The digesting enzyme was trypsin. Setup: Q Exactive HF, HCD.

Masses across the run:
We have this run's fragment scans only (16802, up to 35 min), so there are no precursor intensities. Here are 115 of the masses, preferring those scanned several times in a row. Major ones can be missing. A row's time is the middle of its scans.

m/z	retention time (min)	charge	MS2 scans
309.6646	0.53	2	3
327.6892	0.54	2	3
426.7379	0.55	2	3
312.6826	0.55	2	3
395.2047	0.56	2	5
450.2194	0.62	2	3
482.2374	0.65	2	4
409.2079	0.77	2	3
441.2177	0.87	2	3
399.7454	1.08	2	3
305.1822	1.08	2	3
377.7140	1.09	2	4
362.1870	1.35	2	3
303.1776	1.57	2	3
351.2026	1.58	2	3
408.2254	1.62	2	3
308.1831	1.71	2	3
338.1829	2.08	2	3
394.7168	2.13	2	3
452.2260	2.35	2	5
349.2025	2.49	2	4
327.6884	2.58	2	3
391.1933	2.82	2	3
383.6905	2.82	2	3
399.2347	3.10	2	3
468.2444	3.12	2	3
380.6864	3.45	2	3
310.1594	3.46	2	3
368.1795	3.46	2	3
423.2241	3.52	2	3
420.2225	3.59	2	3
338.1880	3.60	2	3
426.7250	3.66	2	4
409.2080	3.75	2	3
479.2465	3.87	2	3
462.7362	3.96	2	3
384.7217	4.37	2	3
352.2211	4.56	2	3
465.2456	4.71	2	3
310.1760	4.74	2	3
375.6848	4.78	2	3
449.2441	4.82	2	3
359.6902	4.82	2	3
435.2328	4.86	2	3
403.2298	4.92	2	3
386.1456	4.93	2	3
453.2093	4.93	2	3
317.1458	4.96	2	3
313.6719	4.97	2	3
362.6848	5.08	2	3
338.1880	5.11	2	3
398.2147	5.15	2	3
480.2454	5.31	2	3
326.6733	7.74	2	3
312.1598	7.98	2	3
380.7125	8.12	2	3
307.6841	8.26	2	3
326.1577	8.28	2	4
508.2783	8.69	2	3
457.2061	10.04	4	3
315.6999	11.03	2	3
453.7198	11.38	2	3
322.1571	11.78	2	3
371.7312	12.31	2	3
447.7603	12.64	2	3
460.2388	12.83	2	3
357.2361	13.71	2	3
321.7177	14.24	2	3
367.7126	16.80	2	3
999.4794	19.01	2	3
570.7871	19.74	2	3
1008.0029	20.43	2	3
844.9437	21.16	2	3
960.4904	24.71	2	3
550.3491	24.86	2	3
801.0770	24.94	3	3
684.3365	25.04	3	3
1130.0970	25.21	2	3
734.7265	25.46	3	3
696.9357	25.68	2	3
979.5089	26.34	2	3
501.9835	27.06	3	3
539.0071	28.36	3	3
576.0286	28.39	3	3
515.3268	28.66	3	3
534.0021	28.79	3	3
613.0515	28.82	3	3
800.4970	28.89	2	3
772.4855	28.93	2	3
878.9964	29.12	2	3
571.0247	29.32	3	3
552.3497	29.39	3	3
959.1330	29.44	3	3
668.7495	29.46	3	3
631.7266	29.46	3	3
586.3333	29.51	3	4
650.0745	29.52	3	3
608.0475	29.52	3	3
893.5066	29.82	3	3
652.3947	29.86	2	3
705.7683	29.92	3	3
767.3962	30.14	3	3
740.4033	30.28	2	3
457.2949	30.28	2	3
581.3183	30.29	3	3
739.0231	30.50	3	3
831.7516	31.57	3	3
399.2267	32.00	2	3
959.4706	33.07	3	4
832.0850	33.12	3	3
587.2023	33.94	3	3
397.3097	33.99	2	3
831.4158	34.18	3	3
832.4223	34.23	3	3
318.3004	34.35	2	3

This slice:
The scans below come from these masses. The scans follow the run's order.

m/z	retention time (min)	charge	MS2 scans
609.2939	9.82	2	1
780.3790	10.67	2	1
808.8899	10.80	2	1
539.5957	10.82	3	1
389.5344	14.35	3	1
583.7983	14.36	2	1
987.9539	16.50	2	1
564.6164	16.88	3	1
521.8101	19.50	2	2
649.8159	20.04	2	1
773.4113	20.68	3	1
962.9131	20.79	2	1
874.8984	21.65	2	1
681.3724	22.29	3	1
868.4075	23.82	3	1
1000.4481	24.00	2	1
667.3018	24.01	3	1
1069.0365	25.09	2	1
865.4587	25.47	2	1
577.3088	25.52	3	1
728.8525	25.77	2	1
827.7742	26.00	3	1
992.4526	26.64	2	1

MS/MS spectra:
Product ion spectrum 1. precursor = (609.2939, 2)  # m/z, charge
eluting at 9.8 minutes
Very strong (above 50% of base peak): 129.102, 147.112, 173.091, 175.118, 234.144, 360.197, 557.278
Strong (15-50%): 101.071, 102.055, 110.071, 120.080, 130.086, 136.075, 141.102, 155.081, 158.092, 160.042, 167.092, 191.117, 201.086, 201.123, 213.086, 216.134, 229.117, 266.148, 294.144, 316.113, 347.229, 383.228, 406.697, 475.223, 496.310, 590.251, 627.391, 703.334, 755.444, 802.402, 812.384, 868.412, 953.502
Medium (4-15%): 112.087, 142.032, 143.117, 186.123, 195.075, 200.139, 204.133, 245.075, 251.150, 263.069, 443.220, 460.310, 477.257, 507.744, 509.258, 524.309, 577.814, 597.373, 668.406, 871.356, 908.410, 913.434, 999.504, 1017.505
Annotation:
* 102.055 = immonium E
* 110.071 = immonium H
* 129.102 = y1-H2O
* 130.086 = y1-NH3
* 147.112 = y1
* 173.091 = a2
* 201.086 = b2
* 216.134 = y2-H2O
* 234.144 = y2
* 316.113 = b3
* 347.229 = y3
* 443.220 = y8-NH3++
* 460.310 = y4
* 477.257 = y9-CH4SO++
* 509.258 = y9++
* 597.373 = y5
* 668.406 = y6
* 755.444 = y7
* 871.356 = b8
* 953.502 = y9-CH4SO
* 999.504 = y9-H2O
* 1017.505 = y9
Best candidate: AEDM[+15.9949]SAHLISK - confident

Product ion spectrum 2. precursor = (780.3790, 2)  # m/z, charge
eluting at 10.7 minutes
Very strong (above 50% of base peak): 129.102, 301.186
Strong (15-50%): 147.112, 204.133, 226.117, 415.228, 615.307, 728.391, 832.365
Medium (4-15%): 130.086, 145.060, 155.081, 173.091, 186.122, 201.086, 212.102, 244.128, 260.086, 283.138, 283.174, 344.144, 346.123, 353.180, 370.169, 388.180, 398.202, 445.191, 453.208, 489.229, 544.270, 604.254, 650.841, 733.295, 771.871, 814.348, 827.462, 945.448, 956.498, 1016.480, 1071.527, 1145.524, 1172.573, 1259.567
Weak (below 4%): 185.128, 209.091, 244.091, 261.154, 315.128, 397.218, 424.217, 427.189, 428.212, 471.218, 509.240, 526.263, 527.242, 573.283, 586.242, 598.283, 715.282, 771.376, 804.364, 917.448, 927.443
Annotation:
* 129.102 = y1-H2O
* 130.086 = y1-NH3
* 145.060 = b2
* 147.112 = y1
* 155.081 = internal-PG
* 173.091 = internal-AE-CO
* 185.128 = internal-IA
* 186.122 = y2-H2O
* 201.086 = internal-AE
* 204.133 = y2
* 212.102 = internal-NP
* 244.091 = internal-EN
* 244.128 = internal-DK
* 260.086 = b3
* 283.174 = y3-H2O
* 301.186 = y3
* 315.128 = internal-AEN
* 344.144 = internal-DEV
* 346.123 = internal-TDE
* 370.169 = b4-H2O
* 388.180 = b4
* 397.218 = y4-H2O
* 398.202 = y4-NH3
* 415.228 = y4
* 428.212 = internal-IAEN
* 445.191 = internal-TDEV
* 471.218 = b5-H2O
* 489.229 = b5
* 526.263 = y5-H2O
* 527.242 = y5-NH3
* 544.270 = y5
* 586.242 = b6-H2O
* 598.283 = y6-NH3
* 604.254 = b6
* 615.307 = y6
* 650.841 = y12++
* 715.282 = b7-H2O
* 728.391 = y7
* 733.295 = b7
* 771.376 = precursor-H2O++
* 771.871 = precursor-NH3++
* 804.364 = a8
* 814.348 = b8-H2O
* 827.462 = y8
* 832.365 = b8
* 917.448 = a9
* 927.443 = b9-H2O
* 945.448 = b9
* 956.498 = y9
* 1016.480 = b10
* 1071.527 = y10
* 1145.524 = b11
* 1172.573 = y11
* 1259.567 = b12
Best candidate: SGDKTDEVIAENPGK - confident

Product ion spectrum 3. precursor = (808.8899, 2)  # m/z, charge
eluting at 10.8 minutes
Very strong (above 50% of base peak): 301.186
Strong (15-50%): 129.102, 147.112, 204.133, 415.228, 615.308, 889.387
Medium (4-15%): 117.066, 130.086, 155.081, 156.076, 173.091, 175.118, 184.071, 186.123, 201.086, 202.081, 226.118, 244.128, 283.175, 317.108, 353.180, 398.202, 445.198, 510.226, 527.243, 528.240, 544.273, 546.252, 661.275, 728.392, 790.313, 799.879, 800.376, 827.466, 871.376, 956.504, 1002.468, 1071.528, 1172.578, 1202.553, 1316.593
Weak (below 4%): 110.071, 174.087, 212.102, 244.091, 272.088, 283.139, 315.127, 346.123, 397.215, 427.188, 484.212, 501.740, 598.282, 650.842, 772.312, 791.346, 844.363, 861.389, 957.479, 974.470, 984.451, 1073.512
Relative to scan 2, the neutral mass is about 57.02 Da heavier. The peaks in common include that scan's y5, y6, y7, y8, y9, y10, y11 and y12++. Shifted by that mass: scan 2's b2 to 202.081, b3 to 317.108, b4 to 445.198, b5 to 546.252, b6 to 661.275.
Annotation:
* 117.066 = a1
* 129.102 = y1-H2O
* 130.086 = y1-NH3
* 147.112 = y1
* 155.081 = internal-PG
* 173.091 = internal-AE-CO
* 174.087 = a2
* 184.071 = b2-H2O
* 186.123 = y2-H2O
* 201.086 = internal-AE
* 202.081 = b2
* 204.133 = y2
* 212.102 = internal-NP
* 244.091 = internal-EN
* 244.128 = internal-DK
* 283.175 = y3-H2O
* 301.186 = y3
* 315.127 = internal-AEN
* 317.108 = b3
* 346.123 = internal-TDE
* 397.215 = y4-H2O
* 398.202 = y4-NH3
* 415.228 = y4
* 427.188 = b4-H2O
* 445.198 = b4
* 501.740 = b9++
* 527.243 = y5-NH3
* 528.240 = b5-H2O
* 544.273 = y5
* 546.252 = b5
* 598.282 = y6-NH3
* 615.308 = y6
* 650.842 = y12++
* 661.275 = b6
* 728.392 = y7
* 772.312 = b7-H2O
* 790.313 = b7
* 799.879 = precursor-H2O++
* 800.376 = precursor-NH3++
* 827.466 = y8
* 861.389 = a8
* 871.376 = b8-H2O
* 889.387 = b8
* 956.504 = y9
* 974.470 = a9
* 984.451 = b9-H2O
* 1002.468 = b9
* 1071.528 = y10
* 1073.512 = b10
* 1172.578 = y11
* 1202.553 = b11
* 1316.593 = b12
Best candidate: [+57.0215]-SGDKTDEVIAENPGK - likely

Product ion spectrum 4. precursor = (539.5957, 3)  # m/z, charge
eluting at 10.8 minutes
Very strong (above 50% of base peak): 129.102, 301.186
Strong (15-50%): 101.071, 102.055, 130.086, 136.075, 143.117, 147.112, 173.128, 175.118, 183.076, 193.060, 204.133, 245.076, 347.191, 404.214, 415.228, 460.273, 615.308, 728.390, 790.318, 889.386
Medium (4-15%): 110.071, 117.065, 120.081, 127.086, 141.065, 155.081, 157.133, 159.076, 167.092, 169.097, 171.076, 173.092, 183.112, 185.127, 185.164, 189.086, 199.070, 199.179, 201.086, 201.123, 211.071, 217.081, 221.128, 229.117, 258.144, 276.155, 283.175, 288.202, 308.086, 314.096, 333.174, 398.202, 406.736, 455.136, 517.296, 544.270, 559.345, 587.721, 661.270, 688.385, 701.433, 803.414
Against scan 2, this peptide measures about 57.02 Da heavier. Shared peaks include that scan's y1, y2, y3, y4, y5, y6 and y7. Moved by the same mass: that scan's b6 to 661.270, b7 to 790.318, b8 to 889.386.
Annotation:
* 102.055 = immonium E
* 117.065 = a1
* 129.102 = y1-H2O
* 130.086 = y1-NH3
* 147.112 = y1
* 204.133 = y2
* 283.175 = y3-H2O
* 301.186 = y3
* 398.202 = y4-NH3
* 415.228 = y4
* 544.270 = y5
* 615.308 = y6
* 661.270 = b6
* 728.390 = y7
* 790.318 = b7
* 889.386 = b8
Best candidate: [+57.0215]-SGDKTDEVIAENPGK - likely

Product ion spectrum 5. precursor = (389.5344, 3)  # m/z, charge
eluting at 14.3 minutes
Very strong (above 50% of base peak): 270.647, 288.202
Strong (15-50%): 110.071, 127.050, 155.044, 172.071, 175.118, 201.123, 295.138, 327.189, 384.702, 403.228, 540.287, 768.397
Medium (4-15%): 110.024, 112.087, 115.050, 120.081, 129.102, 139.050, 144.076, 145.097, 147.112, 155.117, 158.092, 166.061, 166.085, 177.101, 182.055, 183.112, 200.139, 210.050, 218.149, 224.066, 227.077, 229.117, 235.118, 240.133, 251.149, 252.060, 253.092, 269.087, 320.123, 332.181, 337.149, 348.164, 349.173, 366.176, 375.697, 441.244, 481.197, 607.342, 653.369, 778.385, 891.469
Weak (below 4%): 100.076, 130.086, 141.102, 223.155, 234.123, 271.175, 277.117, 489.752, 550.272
Annotation:
* 110.071 = immonium H
* 112.087 = immonium R-NH3
* 144.076 = a2
* 155.044 = b2-NH3
* 158.092 = y1-NH3
* 172.071 = b2
* 175.118 = y1
* 201.123 = internal-ID-CO
* 223.155 = internal-LH-CO
* 229.117 = internal-ID
* 251.149 = internal-LH
* 253.092 = internal-HD
* 269.087 = b3-NH3
* 270.647 = y4++
* 271.175 = y2-NH3
* 288.202 = y2
* 327.189 = y5++
* 366.176 = internal-DLH
* 375.697 = y6-H2O++
* 384.702 = y6++
* 403.228 = y3
* 441.244 = y7++
* 489.752 = y8-NH3++
* 540.287 = y4
* 653.369 = y5
* 768.397 = y6
Best candidate: NGNIDLHDLR - confident

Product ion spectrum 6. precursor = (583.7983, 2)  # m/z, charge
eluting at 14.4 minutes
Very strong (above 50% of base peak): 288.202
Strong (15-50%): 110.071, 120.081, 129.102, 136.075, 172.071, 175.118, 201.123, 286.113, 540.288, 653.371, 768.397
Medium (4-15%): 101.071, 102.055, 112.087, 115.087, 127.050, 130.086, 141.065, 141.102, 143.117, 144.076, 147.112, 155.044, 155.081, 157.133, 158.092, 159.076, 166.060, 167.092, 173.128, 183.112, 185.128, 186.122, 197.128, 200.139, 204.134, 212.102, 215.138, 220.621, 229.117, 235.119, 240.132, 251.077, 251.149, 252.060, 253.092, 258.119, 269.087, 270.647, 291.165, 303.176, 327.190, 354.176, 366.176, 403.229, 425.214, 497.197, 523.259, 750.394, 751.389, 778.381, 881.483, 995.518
The same neutral mass as scan 5, at another charge and at about the same time. Shared peaks include that scan's b2, y1, y2, y3, y4, y5, y5++ and y6.
Annotation:
* 110.071 = immonium H
* 112.087 = immonium R-NH3
* 144.076 = a2
* 155.044 = b2-NH3
* 158.092 = y1-NH3
* 172.071 = b2
* 175.118 = y1
* 201.123 = internal-ID-CO
* 229.117 = internal-ID
* 251.149 = internal-LH
* 253.092 = internal-HD
* 258.119 = a3
* 269.087 = b3-NH3
* 286.113 = b3
* 288.202 = y2
* 327.190 = y5++
* 366.176 = internal-DLH
* 403.229 = y3
* 497.197 = b5-NH3
* 523.259 = y4-NH3
* 540.288 = y4
* 653.371 = y5
* 768.397 = y6
* 881.483 = y7
* 995.518 = y8
Best candidate: NGNIDLHDLR - confident

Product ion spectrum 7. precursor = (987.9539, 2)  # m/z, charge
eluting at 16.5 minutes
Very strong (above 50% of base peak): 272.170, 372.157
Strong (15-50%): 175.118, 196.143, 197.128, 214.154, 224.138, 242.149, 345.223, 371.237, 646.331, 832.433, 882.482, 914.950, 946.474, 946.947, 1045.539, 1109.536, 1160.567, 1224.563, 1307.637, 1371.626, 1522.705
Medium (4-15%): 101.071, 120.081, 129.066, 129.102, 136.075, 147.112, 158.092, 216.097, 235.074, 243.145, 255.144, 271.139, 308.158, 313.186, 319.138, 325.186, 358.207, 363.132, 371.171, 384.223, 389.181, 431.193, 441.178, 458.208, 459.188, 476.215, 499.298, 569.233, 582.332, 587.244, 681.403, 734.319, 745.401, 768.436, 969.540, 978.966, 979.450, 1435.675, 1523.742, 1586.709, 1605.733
Annotation:
* 101.071 = a1
* 120.081 = immonium F
* 136.075 = immonium Y
* 158.092 = y1-NH3
* 175.118 = y1
* 197.128 = internal-VP
* 214.154 = a2
* 216.097 = internal-SQ
* 224.138 = b2-H2O
* 235.074 = internal-M[+15.9949]S
* 242.149 = b2
* 255.144 = y2-NH3
* 272.170 = y2
* 325.186 = b3-CH4SO
* 363.132 = internal-M[+15.9949]SQ
* 371.171 = b3-H2O
* 371.237 = y3
* 372.157 = b3-NH3
* 389.181 = b3
* 458.208 = b4-H2O
* 459.188 = b4-NH3
* 476.215 = b4
* 499.298 = y4
* 582.332 = y5-CH4SO
* 587.244 = b5-NH3
* 646.331 = y5
* 681.403 = y6-CH4SO
* 734.319 = b6-NH3
* 745.401 = y6
* 768.436 = y7-CH4SO
* 832.433 = y7
* 946.474 = y8
* 1045.539 = y9-CH4SO
* 1109.536 = y9
* 1160.567 = y10-CH4SO
* 1224.563 = y10
* 1307.637 = y11-CH4SO
* 1371.626 = y11
* 1586.709 = y13
Best candidate: QLM[+15.9949]SQFDYNSVM[+15.9949]QVPR - confident

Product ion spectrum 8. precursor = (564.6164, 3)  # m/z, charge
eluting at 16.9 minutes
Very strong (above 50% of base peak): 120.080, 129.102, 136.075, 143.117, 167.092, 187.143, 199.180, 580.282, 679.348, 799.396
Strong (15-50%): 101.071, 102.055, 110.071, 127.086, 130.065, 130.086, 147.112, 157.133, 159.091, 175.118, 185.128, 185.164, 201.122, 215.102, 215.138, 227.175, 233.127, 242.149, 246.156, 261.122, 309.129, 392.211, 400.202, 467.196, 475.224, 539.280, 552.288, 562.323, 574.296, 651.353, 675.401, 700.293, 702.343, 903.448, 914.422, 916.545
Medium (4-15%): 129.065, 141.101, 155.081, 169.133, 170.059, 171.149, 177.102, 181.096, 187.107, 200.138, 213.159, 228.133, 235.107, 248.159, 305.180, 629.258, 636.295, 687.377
Annotation:
* 110.071 = immonium H
* 120.080 = immonium F
* 129.102 = y1-H2O
* 130.086 = y1-NH3
* 136.075 = immonium Y
* 147.112 = y1
* 167.092 = a1
* 185.164 = internal-LV-CO
* 187.107 = internal-VD-CO
* 213.159 = internal-LV
* 215.102 = internal-VD
* 233.127 = internal-PY-CO
* 235.107 = internal-FS
* 248.159 = y2
* 261.122 = internal-PY
* 305.180 = y3
* 309.129 = b2
* 392.211 = y4
* 400.202 = y7++
* 467.196 = b4
* 539.280 = y5
* 552.288 = a5
* 580.282 = b5
* 651.353 = a6
* 679.348 = b6
* 702.343 = y6
* 799.396 = y7
* 914.422 = y8
Best candidate: [+57.0215]-HNTGLVVDPYFSGTK - possible; else H[+57.0215]NTGLVVDPYFSGTK - unlikely
Positional isomers that this scan does not fully resolve.

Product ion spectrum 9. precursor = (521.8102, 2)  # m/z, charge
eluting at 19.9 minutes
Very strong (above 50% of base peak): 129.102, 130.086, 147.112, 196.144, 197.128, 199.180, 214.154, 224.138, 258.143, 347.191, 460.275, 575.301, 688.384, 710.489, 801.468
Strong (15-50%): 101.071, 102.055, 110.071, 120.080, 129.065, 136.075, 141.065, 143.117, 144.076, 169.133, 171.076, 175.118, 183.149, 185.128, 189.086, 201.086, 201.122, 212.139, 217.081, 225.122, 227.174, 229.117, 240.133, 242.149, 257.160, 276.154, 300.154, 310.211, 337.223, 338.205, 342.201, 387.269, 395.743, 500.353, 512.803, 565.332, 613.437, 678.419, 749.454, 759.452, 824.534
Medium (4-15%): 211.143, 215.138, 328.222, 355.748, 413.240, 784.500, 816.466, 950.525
Annotation:
* 101.071 = a1
* 102.055 = immonium E
* 129.102 = y1-H2O
* 130.086 = y1-NH3
* 147.112 = y1
* 185.128 = internal-LA
* 199.180 = internal-LL-CO
* 201.086 = internal-AE
* 201.122 = internal-LD-CO
* 214.154 = a2
* 224.138 = b2-H2O
* 225.122 = b2-NH3
* 227.174 = internal-LL
* 229.117 = internal-LD
* 242.149 = b2
* 258.143 = y2-H2O
* 276.154 = y2
* 300.154 = internal-DLA
* 337.223 = b3-H2O
* 338.205 = b3-NH3
* 342.201 = internal-LLD
* 347.191 = y3
* 413.240 = internal-LDLA
* 460.275 = y4
* 512.803 = precursor-H2O++
* 565.332 = b5-H2O
* 575.301 = y5
* 678.419 = b6-H2O
* 688.384 = y6
* 749.454 = b7-H2O
* 801.468 = y7
Best candidate: QLLLDLAEK - confident

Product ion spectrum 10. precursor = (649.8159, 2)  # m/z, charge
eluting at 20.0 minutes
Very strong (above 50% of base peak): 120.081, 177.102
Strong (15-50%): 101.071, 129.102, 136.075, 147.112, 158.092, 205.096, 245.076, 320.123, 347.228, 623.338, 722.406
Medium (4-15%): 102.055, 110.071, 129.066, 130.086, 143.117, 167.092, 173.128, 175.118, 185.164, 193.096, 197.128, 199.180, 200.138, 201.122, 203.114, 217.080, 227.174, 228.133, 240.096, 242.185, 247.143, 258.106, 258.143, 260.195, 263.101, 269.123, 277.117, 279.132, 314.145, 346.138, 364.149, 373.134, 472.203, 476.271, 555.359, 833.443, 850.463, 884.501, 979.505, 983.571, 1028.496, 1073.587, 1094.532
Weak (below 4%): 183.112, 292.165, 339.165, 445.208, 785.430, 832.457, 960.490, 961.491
Annotation:
* 101.071 = immonium Q
* 102.055 = immonium E
* 120.081 = immonium F
* 129.102 = y1-H2O
* 130.086 = y1-NH3
* 147.112 = y1
* 173.128 = internal-SI-CO
* 177.102 = a2
* 183.112 = internal-SI-H2O
* 200.138 = internal-QV-CO
* 201.122 = internal-SI
* 205.096 = b2
* 217.080 = internal-ES
* 228.133 = internal-QV
* 240.096 = internal-EQ-H2O
* 242.185 = y2-H2O
* 245.076 = internal-DE
* 247.143 = internal-VF
* 258.106 = internal-EQ
* 260.195 = y2
* 263.101 = internal-FD
* 277.117 = internal-FE
* 320.123 = b3
* 346.138 = internal-FES-H2O
* 347.228 = y3
* 364.149 = internal-FES
* 373.134 = internal-DEQ
* 472.203 = internal-DEQV
* 476.271 = y4
* 623.338 = y5
* 722.406 = y6
* 832.457 = y7-H2O
* 833.443 = y7-NH3
* 850.463 = y7
* 961.491 = y8-H2O
* 979.505 = y8
* 1094.532 = y9
Best candidate: GFDEQVFESIK - confident

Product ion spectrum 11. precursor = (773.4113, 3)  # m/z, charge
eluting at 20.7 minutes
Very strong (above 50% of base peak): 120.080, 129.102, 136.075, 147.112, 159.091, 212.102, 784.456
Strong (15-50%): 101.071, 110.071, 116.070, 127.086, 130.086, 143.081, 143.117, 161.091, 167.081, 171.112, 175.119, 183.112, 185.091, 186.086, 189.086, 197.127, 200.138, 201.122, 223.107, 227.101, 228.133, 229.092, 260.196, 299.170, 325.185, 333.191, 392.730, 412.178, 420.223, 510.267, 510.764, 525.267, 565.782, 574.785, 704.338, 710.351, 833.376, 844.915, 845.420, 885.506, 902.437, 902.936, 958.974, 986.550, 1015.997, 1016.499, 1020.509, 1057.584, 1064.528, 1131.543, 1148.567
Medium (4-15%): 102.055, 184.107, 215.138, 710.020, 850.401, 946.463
Annotation:
* 101.071 = a1
* 102.055 = immonium E
* 110.071 = immonium H
* 129.102 = y1-H2O
* 130.086 = y1-NH3
* 147.112 = y1
* 200.138 = a2
* 228.133 = b2
* 260.196 = y2
* 299.170 = internal-LGQ
* 392.730 = y7++
* 412.178 = internal-PEAN
* 525.267 = internal-PEANI
* 565.782 = b11-H2O++
* 574.785 = b11++
* 704.338 = b7-NH3
* 784.456 = y7
* 833.376 = b8-NH3
* 850.401 = b8
* 885.506 = y8
* 946.463 = b9-NH3
* 986.550 = y9
* 1020.509 = b10
* 1057.584 = y10
* 1131.543 = b11-NH3
* 1148.567 = b11
Best candidate: QVGDHLAELGQLATTPEANIIK - probable

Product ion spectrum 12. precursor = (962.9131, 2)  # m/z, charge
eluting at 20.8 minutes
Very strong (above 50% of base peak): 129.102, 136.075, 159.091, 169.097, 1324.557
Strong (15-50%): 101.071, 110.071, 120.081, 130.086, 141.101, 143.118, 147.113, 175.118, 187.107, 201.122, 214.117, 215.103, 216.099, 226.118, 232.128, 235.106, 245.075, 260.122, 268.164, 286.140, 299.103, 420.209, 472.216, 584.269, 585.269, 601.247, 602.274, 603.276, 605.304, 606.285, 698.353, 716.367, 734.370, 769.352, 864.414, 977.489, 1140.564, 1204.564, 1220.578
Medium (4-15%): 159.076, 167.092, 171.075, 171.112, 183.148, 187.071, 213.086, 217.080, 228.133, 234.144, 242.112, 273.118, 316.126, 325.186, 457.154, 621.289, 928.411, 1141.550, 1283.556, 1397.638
Annotation:
* 129.102 = y1-H2O
* 130.086 = y1-NH3
* 136.075 = immonium Y
* 147.113 = y1
* 159.076 = a2
* 159.091 = immonium W
* 187.071 = b2
* 286.140 = b3
* 420.209 = y4
* 457.154 = internal-PDED
* 472.216 = b4
* 606.285 = y5
* 769.352 = y6
* 1324.557 = y11
Best candidate: ADVWEPDEDVYWGSEK - confident

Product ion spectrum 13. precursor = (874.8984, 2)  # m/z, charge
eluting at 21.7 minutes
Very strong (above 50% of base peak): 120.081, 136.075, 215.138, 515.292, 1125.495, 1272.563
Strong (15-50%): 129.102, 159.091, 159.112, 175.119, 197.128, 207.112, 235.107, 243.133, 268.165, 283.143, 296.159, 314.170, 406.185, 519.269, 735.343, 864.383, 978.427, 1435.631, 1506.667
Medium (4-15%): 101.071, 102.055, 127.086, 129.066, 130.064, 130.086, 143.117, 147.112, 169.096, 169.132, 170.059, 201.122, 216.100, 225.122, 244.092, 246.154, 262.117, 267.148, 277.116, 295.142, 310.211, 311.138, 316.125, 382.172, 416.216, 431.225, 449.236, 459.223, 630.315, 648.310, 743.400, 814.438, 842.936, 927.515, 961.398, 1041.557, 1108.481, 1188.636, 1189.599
Annotation:
* 102.055 = a1
* 120.081 = immonium F
* 136.075 = immonium Y
* 175.119 = y1
* 207.112 = internal-AY-CO
* 215.138 = a2
* 225.122 = b2-H2O
* 235.107 = internal-AY
* 243.133 = b2
* 244.092 = internal-NE
* 246.154 = y2
* 262.117 = internal-FN
* 267.148 = internal-FF-CO
* 283.143 = internal-YF-CO
* 295.142 = internal-FF
* 296.159 = b3-H2O
* 311.138 = internal-YF
* 314.170 = b3
* 382.172 = internal-AYF
* 406.185 = y3
* 459.223 = b4-H2O
* 519.269 = y4
* 648.310 = y5
* 735.343 = y6
* 864.383 = y7
* 961.398 = y8-NH3
* 978.427 = y8
* 1125.495 = y9
* 1272.563 = y10
* 1435.631 = y11
* 1506.667 = y12
Best candidate: EIAYFFNESEIC[+57.0215]AR - confident

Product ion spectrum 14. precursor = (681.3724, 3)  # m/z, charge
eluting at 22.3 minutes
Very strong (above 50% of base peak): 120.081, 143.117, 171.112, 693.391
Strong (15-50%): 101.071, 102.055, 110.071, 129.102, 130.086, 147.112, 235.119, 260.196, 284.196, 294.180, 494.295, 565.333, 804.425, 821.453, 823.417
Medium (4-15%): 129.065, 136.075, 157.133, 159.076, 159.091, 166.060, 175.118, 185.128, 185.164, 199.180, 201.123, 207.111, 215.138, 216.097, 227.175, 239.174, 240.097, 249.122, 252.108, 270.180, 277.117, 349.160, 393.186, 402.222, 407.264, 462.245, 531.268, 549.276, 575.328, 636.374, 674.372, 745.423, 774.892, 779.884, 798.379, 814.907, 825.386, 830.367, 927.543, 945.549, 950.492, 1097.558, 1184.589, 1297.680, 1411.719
Annotation:
* 101.071 = immonium Q
* 102.055 = immonium E
* 110.071 = immonium H
* 120.081 = immonium F
* 129.065 = internal-GA
* 129.102 = y1-H2O
* 130.086 = y1-NH3
* 143.117 = a2
* 147.112 = y1
* 157.133 = internal-AL-CO
* 159.076 = internal-AS
* 171.112 = b2
* 185.128 = internal-AL
* 199.180 = internal-LL-CO
* 201.123 = internal-LS
* 227.175 = internal-LL
* 235.119 = internal-PH
* 249.122 = internal-FE-CO
* 252.108 = internal-HN
* 260.196 = y2
* 277.117 = internal-FE
* 284.196 = b3
* 349.160 = internal-PHN
* 402.222 = y8-H2O++
* 407.264 = y3
* 462.245 = internal-LPHN
* 494.295 = y4
* 549.276 = internal-PHNLS
* 565.333 = y5
* 636.374 = y6
* 693.391 = y7
* 774.892 = y14++
* 804.425 = y8-NH3
* 814.907 = y15-NH3++
* 821.453 = y8
* 823.417 = y15++
* 927.543 = b9-H2O
* 945.549 = b9
* 950.492 = y9
* 1097.558 = y10
* 1184.589 = y11
* 1297.680 = y12
* 1411.719 = y13
Best candidate: VALLPHNLSFEQGAASFLK - confident

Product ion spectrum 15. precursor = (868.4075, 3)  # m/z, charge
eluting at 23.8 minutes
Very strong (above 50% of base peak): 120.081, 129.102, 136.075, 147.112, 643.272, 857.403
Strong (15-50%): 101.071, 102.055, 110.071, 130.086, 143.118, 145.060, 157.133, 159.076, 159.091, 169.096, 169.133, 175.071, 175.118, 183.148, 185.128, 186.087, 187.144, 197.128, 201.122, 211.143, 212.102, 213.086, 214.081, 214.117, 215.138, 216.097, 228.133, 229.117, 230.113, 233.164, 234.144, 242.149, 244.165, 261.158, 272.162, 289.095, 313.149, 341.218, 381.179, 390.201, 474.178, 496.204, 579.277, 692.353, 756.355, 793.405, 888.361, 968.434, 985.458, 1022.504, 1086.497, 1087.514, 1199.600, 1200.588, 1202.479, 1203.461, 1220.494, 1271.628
Annotation:
* 101.071 = immonium Q
* 120.081 = immonium F
* 129.102 = y1-H2O
* 130.086 = y1-NH3
* 147.112 = y1
* 175.071 = a2
* 234.144 = y2
* 381.179 = y3
* 474.178 = b5
* 496.204 = y4
* 579.277 = y5-CH4SO
* 643.272 = y5
* 692.353 = y12++
* 756.355 = y6
* 793.405 = y7-CH4SO
* 857.403 = y7
* 888.361 = b9
* 968.434 = y8-NH3
* 985.458 = y8
* 1022.504 = y9-CH4SO
* 1086.497 = y9
* 1199.600 = y10
* 1202.479 = b13-H2O
* 1203.461 = b13-NH3
* 1220.494 = b13
Best candidate: DSN[+0.9840]GVNSNVTSGSLALTQTIFDM[+15.9949]SK - possible; else DSN[+0.9840]GVNSNVTSGSLALTQTLFDM[+15.9949]SK - possible
These differ only by I and L, which have the same mass.

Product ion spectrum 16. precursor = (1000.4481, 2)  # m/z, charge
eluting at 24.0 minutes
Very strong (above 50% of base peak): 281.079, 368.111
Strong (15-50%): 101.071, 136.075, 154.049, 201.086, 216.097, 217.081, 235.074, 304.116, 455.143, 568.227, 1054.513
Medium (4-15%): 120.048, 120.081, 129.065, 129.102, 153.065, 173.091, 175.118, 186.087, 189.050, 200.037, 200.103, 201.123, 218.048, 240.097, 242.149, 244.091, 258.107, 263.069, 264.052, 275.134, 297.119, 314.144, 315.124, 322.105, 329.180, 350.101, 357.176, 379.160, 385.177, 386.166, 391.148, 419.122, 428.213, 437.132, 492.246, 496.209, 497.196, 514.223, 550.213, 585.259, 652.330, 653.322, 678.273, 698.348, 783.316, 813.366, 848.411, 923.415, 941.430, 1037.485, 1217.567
Annotation:
* 101.071 = immonium Q
* 136.075 = immonium Y
* 173.091 = a2
* 186.087 = internal-GQ
* 200.103 = internal-QA
* 201.086 = b2
* 201.123 = internal-LS
* 216.097 = internal-SQ
* 217.081 = y2-CH4SO
* 235.074 = internal-SM[+15.9949]
* 240.097 = b3-H2O
* 242.149 = internal-QL
* 244.091 = internal-DQ
* 258.107 = b3
* 263.069 = y2-H2O
* 281.079 = y2
* 314.144 = internal-GQQ
* 322.105 = internal-SSM[+15.9949]
* 329.180 = internal-SQL
* 350.101 = y3-H2O
* 357.176 = internal-LDQ
* 368.111 = y3
* 379.160 = internal-YSQ
* 386.166 = b4
* 391.148 = y4-CH4SO
* 428.213 = internal-QALD
* 437.132 = y4-H2O
* 455.143 = y4
* 492.246 = internal-QLYS
* 496.209 = b5-H2O
* 497.196 = b5-NH3
* 514.223 = b5
* 550.213 = y5-H2O
* 568.227 = y5
* 585.259 = b6
* 678.273 = y6-H2O
* 698.348 = b7
* 783.316 = y7
* 813.366 = b8
* 923.415 = b9-H2O
* 941.430 = b9
* 1037.485 = b10-NH3
* 1054.513 = b10
* 1217.567 = b11
Best candidate: AEGQQALDQLYSQLSSM[+15.9949]D - confident

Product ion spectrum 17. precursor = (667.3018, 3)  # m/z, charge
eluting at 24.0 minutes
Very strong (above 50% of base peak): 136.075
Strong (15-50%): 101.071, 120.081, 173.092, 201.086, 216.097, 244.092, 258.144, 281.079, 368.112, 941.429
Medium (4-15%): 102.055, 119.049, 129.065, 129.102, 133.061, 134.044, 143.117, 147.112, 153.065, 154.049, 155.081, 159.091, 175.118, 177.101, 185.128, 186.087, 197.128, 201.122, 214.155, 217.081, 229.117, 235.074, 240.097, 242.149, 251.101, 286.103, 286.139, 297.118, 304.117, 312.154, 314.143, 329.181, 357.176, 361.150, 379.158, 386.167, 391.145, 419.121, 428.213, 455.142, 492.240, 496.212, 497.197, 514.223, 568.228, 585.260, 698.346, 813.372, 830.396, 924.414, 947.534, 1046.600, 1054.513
Same neutral mass as scan 16, at another charge and at about the same time. Shared peaks include that scan's b7, b8, b9, b10, y2, y3, y4 and y5.
Annotation:
* 101.071 = immonium Q
* 102.055 = immonium E
* 134.044 = y1
* 136.075 = immonium Y
* 173.092 = a2
* 185.128 = internal-AL
* 186.087 = internal-GQ
* 201.086 = b2
* 201.122 = internal-LS
* 214.155 = internal-QL-CO
* 216.097 = internal-SQ
* 217.081 = y2-CH4SO
* 229.117 = internal-LD
* 235.074 = internal-SM[+15.9949]
* 240.097 = b3-H2O
* 242.149 = internal-QL
* 244.092 = internal-DQ
* 251.101 = internal-YS
* 281.079 = y2
* 314.143 = internal-GQQ
* 329.181 = internal-SQL
* 357.176 = internal-LDQ
* 361.150 = internal-YSQ-H2O
* 368.112 = y3
* 379.158 = internal-YSQ
* 386.167 = b4
* 391.145 = y4-CH4SO
* 428.213 = internal-QALD
* 455.142 = y4
* 492.240 = internal-QLYS
* 496.212 = b5-H2O
* 497.197 = b5-NH3
* 514.223 = b5
* 568.228 = y5
* 585.260 = b6
* 698.346 = b7
* 813.372 = b8
* 941.429 = b9
* 1054.513 = b10
Best candidate: AEGQQALDQLYSQLSSM[+15.9949]D - confident

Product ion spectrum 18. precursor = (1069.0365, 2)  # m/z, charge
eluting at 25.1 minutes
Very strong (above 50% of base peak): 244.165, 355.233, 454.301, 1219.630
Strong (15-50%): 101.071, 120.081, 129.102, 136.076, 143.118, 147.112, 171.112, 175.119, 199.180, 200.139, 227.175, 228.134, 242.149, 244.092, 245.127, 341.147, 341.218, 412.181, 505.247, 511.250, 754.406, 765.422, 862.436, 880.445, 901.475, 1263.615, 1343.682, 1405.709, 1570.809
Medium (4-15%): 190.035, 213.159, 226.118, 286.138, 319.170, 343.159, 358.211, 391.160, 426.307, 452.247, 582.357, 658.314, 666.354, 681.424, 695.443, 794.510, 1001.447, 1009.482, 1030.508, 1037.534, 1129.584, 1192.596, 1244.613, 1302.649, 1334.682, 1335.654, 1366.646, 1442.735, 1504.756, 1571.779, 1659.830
Annotation: nothing assigned
Best candidate: no confident match
Several fragments fit a peptide of similar m/z: IIQVIGAVVDVEFPQDAVPK (2+, m/z 1069.10): y1 147.112, b2 227.175, y2 244.165, b3 355.233, b4 454.301, b7 695.443, y7 754.406, b8 794.510, y8 901.475, y10 1129.584, y11 1244.613, y12 1343.682, y15 1570.809

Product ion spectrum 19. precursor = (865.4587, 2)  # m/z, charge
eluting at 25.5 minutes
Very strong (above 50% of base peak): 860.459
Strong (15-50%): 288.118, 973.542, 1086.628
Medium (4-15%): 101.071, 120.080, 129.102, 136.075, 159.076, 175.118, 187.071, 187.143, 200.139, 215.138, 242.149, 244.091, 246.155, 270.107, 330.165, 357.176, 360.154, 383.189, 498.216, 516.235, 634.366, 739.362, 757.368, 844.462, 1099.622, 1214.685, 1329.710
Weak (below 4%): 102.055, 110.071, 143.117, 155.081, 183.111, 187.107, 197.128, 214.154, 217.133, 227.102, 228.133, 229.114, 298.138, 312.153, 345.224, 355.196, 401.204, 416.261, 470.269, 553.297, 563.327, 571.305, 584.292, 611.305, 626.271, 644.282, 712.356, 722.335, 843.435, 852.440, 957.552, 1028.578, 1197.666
Annotation:
* 101.071 = immonium Q
* 102.055 = immonium E
* 120.080 = immonium F
* 159.076 = a2
* 175.118 = y1
* 187.071 = b2
* 187.143 = internal-TL-CO
* 197.128 = internal-TL-H2O
* 214.154 = internal-QL-CO
* 215.138 = internal-TL
* 227.102 = internal-PE
* 242.149 = internal-QL
* 244.091 = internal-DQ
* 246.155 = y2
* 270.107 = b3-H2O
* 288.118 = b3
* 298.138 = internal-PEA
* 312.153 = internal-TLD-H2O
* 330.165 = internal-TLD
* 345.224 = y3
* 357.176 = internal-LDQ
* 383.189 = b4-H2O
* 401.204 = b4
* 416.261 = y4
* 498.216 = b5-H2O
* 563.327 = y5
* 626.271 = b6-H2O
* 634.366 = y6
* 644.282 = b6
* 739.362 = b7-H2O
* 757.368 = b7
* 843.435 = y8-NH3
* 852.440 = b8-H2O
* 860.459 = y8
* 973.542 = y9
* 1086.628 = y10
* 1197.666 = y11-NH3
* 1214.685 = y11
* 1329.710 = y12
Best candidate: GETLDQLLPEAFAVAR - confident

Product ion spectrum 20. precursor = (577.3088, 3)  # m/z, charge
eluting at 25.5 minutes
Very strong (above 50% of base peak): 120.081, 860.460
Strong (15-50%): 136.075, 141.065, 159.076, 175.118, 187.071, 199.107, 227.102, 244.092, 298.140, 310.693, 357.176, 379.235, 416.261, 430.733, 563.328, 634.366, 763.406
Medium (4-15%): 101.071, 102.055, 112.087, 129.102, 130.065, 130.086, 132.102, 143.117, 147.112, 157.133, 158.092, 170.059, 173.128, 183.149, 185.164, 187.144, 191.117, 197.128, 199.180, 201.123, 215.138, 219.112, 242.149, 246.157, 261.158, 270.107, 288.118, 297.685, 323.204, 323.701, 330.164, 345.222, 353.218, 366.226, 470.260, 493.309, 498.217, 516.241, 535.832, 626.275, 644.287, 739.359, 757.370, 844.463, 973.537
The same neutral mass as scan 19, at another charge and at about the same time. Shared peaks include scan 19's y1, y2, y3, y4, y5, y6, y8 and y9.
Annotation:
* 101.071 = immonium Q
* 102.055 = immonium E
* 112.087 = immonium R-NH3
* 120.081 = immonium F
* 158.092 = y1-NH3
* 159.076 = a2
* 175.118 = y1
* 187.071 = b2
* 187.144 = internal-TL-CO
* 191.117 = internal-AF-CO
* 197.128 = internal-TL-H2O
* 199.107 = internal-PE-CO
* 215.138 = internal-TL
* 219.112 = internal-AF
* 227.102 = internal-PE
* 242.149 = internal-QL
* 244.092 = internal-DQ
* 246.157 = y2
* 270.107 = b3-H2O
* 288.118 = b3
* 298.140 = internal-PEA
* 330.164 = internal-TLD
* 345.222 = y3
* 357.176 = internal-LDQ
* 416.261 = y4
* 430.733 = y8++
* 470.260 = internal-LDQL
* 498.217 = b5-H2O
* 516.241 = internal-PEAFA
* 563.328 = y5
* 626.275 = b6-H2O
* 634.366 = y6
* 644.287 = b6
* 739.359 = b7-H2O
* 757.370 = b7
* 763.406 = y7
* 860.460 = y8
* 973.537 = y9
Best candidate: GETLDQLLPEAFAVAR - confident

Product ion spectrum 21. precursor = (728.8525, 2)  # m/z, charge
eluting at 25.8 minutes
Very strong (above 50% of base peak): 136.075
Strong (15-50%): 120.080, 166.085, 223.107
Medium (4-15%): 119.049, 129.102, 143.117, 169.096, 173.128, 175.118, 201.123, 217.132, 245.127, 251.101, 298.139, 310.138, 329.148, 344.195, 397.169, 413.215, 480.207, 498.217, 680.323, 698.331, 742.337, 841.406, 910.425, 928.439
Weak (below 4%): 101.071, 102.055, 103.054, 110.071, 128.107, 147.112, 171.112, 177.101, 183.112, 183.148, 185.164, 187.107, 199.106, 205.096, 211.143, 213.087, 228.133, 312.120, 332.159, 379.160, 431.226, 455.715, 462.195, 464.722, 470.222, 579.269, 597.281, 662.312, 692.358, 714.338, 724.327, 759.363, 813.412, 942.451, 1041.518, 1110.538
Annotation:
* 120.080 = immonium F
* 136.075 = immonium Y
* 166.085 = y1
* 169.096 = internal-VS-H2O
* 171.112 = internal-TP-CO
* 173.128 = a2
* 183.112 = b2-H2O
* 187.107 = internal-VS
* 199.106 = internal-TP
* 201.123 = b2
* 213.087 = internal-PD
* 217.132 = internal-PF-CO
* 223.107 = internal-SY-CO
* 245.127 = internal-PF
* 251.101 = internal-SY
* 310.138 = internal-PPD
* 329.148 = y2
* 344.195 = internal-PFV
* 397.169 = internal-PPDS
* 431.226 = internal-PFVS
* 498.217 = internal-PPDST
* 579.269 = b6-H2O
* 597.281 = b6
* 662.312 = y5
* 680.323 = b7-H2O
* 698.331 = b7
* 759.363 = y6
* 942.451 = b9
* 1041.518 = b10
* 1110.538 = b11-H2O
Best candidate: VTPPDSTPFVSYF - confident

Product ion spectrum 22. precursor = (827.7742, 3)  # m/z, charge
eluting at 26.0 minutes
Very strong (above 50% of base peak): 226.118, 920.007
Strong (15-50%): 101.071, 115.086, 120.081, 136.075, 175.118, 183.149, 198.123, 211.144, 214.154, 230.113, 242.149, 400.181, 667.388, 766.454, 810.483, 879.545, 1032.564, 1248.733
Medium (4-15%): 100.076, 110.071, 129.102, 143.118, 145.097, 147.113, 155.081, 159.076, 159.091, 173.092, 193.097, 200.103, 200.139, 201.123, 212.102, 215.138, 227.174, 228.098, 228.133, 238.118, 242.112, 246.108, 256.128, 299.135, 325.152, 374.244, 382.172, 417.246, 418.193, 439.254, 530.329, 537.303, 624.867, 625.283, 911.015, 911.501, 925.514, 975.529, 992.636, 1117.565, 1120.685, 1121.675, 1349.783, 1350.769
Annotation:
* 101.071 = immonium Q
* 110.071 = immonium H
* 120.081 = immonium F
* 145.097 = a2
* 155.081 = b2-H2O
* 159.076 = internal-GT
* 173.092 = b2
* 175.118 = y1
* 198.123 = internal-PQ-CO
* 200.103 = internal-AQ
* 212.102 = internal-TGA-H2O
* 214.154 = internal-QL-CO
* 226.118 = internal-PQ
* 227.174 = internal-LI
* 228.098 = internal-TSG-H2O
* 230.113 = internal-TGA
* 238.118 = internal-GTP-H2O
* 242.112 = b3-H2O
* 242.149 = internal-QL
* 246.108 = internal-TSG
* 256.128 = internal-GTP
* 299.135 = b4-H2O
* 400.181 = b5-H2O
* 417.246 = y3
* 418.193 = b5
* 530.329 = y4
* 624.867 = y11++
* 625.283 = b7-H2O
* 667.388 = y5
* 766.454 = y6
* 879.545 = y7
* 911.015 = y17-H2O++
* 911.501 = y17-NH3++
* 920.007 = y17++
* 975.529 = y18-NH3++
* 992.636 = y8
* 1032.564 = y19++
* 1120.685 = y9
* 1248.733 = y11
* 1349.783 = y12
Best candidate: ATSGTPQPGTSFTGAQLIVHLLER - confident

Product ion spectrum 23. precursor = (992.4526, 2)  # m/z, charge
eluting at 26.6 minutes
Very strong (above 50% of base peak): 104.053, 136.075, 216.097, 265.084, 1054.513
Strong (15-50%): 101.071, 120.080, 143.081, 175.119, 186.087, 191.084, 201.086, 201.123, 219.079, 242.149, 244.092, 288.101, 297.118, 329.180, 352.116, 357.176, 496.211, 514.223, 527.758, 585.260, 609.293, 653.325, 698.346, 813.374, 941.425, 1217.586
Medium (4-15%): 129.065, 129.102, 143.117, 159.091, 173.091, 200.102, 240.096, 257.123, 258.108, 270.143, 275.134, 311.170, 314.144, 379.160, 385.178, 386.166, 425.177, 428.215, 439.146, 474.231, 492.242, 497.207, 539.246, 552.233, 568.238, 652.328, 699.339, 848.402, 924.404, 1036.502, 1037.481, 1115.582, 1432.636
Compared with scan 16, the neutral mass is about 15.99 Da lighter. Recurring here: that scan's b4, b5, b6, b7, b8, b9, b10 and b11. Moved by the same mass: scan 16's y2 to 265.084, y3 to 352.116, y4 to 439.146, y5 to 552.233.
Annotation:
* 101.071 = immonium Q
* 104.053 = immonium M
* 136.075 = immonium Y
* 173.091 = a2
* 186.087 = internal-GQ
* 191.084 = internal-SM-CO
* 200.102 = internal-QA
* 201.086 = b2
* 201.123 = internal-LS
* 216.097 = internal-SQ
* 219.079 = internal-SM
* 240.096 = b3-H2O
* 242.149 = internal-QL
* 244.092 = internal-DQ
* 257.123 = internal-QQ
* 258.108 = b3
* 265.084 = y2
* 311.170 = internal-SQL-H2O
* 314.144 = internal-GQQ
* 329.180 = internal-SQL
* 352.116 = y3
* 357.176 = internal-LDQ
* 379.160 = internal-YSQ
* 386.166 = b4
* 428.215 = internal-QALD
* 439.146 = y4
* 492.242 = internal-QLYS
* 496.211 = b5-H2O
* 514.223 = b5
* 552.233 = y5
* 568.238 = b6-NH3
* 585.260 = b6
* 698.346 = b7
* 813.374 = b8
* 924.404 = b9-NH3
* 941.425 = b9
* 1036.502 = b10-H2O
* 1037.481 = b10-NH3
* 1054.513 = b10
* 1217.586 = b11
Best candidate: AEGQQALDQLYSQLSSMD - confident

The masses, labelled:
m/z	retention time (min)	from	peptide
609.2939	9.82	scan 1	AEDM[+15.9949]SAHLISK
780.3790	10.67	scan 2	SGDKTDEVIAENPGK
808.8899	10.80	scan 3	[+57.0215]-SGDKTDEVIAENPGK (uncertain)
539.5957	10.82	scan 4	[+57.0215]-SGDKTDEVIAENPGK (uncertain)
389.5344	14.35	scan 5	NGNIDLHDLR
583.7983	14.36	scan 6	NGNIDLHDLR
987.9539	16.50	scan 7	QLM[+15.9949]SQFDYNSVM[+15.9949]QVPR
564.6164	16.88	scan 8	[+57.0215]-HNTGLVVDPYFSGTK (only a guess)
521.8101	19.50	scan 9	QLLLDLAEK
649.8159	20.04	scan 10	GFDEQVFESIK
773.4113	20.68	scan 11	QVGDHLAELGQLATTPEANIIK
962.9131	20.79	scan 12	ADVWEPDEDVYWGSEK
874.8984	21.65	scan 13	EIAYFFNESEIC[+57.0215]AR
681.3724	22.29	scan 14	VALLPHNLSFEQGAASFLK
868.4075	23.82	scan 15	DSN[+0.9840]GVNSNVTSGSLALTQTIFDM[+15.9949]SK (I or L uncertain)
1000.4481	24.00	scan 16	AEGQQALDQLYSQLSSM[+15.9949]D
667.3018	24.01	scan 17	AEGQQALDQLYSQLSSM[+15.9949]D
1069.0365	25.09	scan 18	unknown
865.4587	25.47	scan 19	GETLDQLLPEAFAVAR
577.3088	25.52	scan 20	GETLDQLLPEAFAVAR
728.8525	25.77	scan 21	VTPPDSTPFVSYF
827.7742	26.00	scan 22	ATSGTPQPGTSFTGAQLIVHLLER
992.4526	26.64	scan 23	AEGQQALDQLYSQLSSMD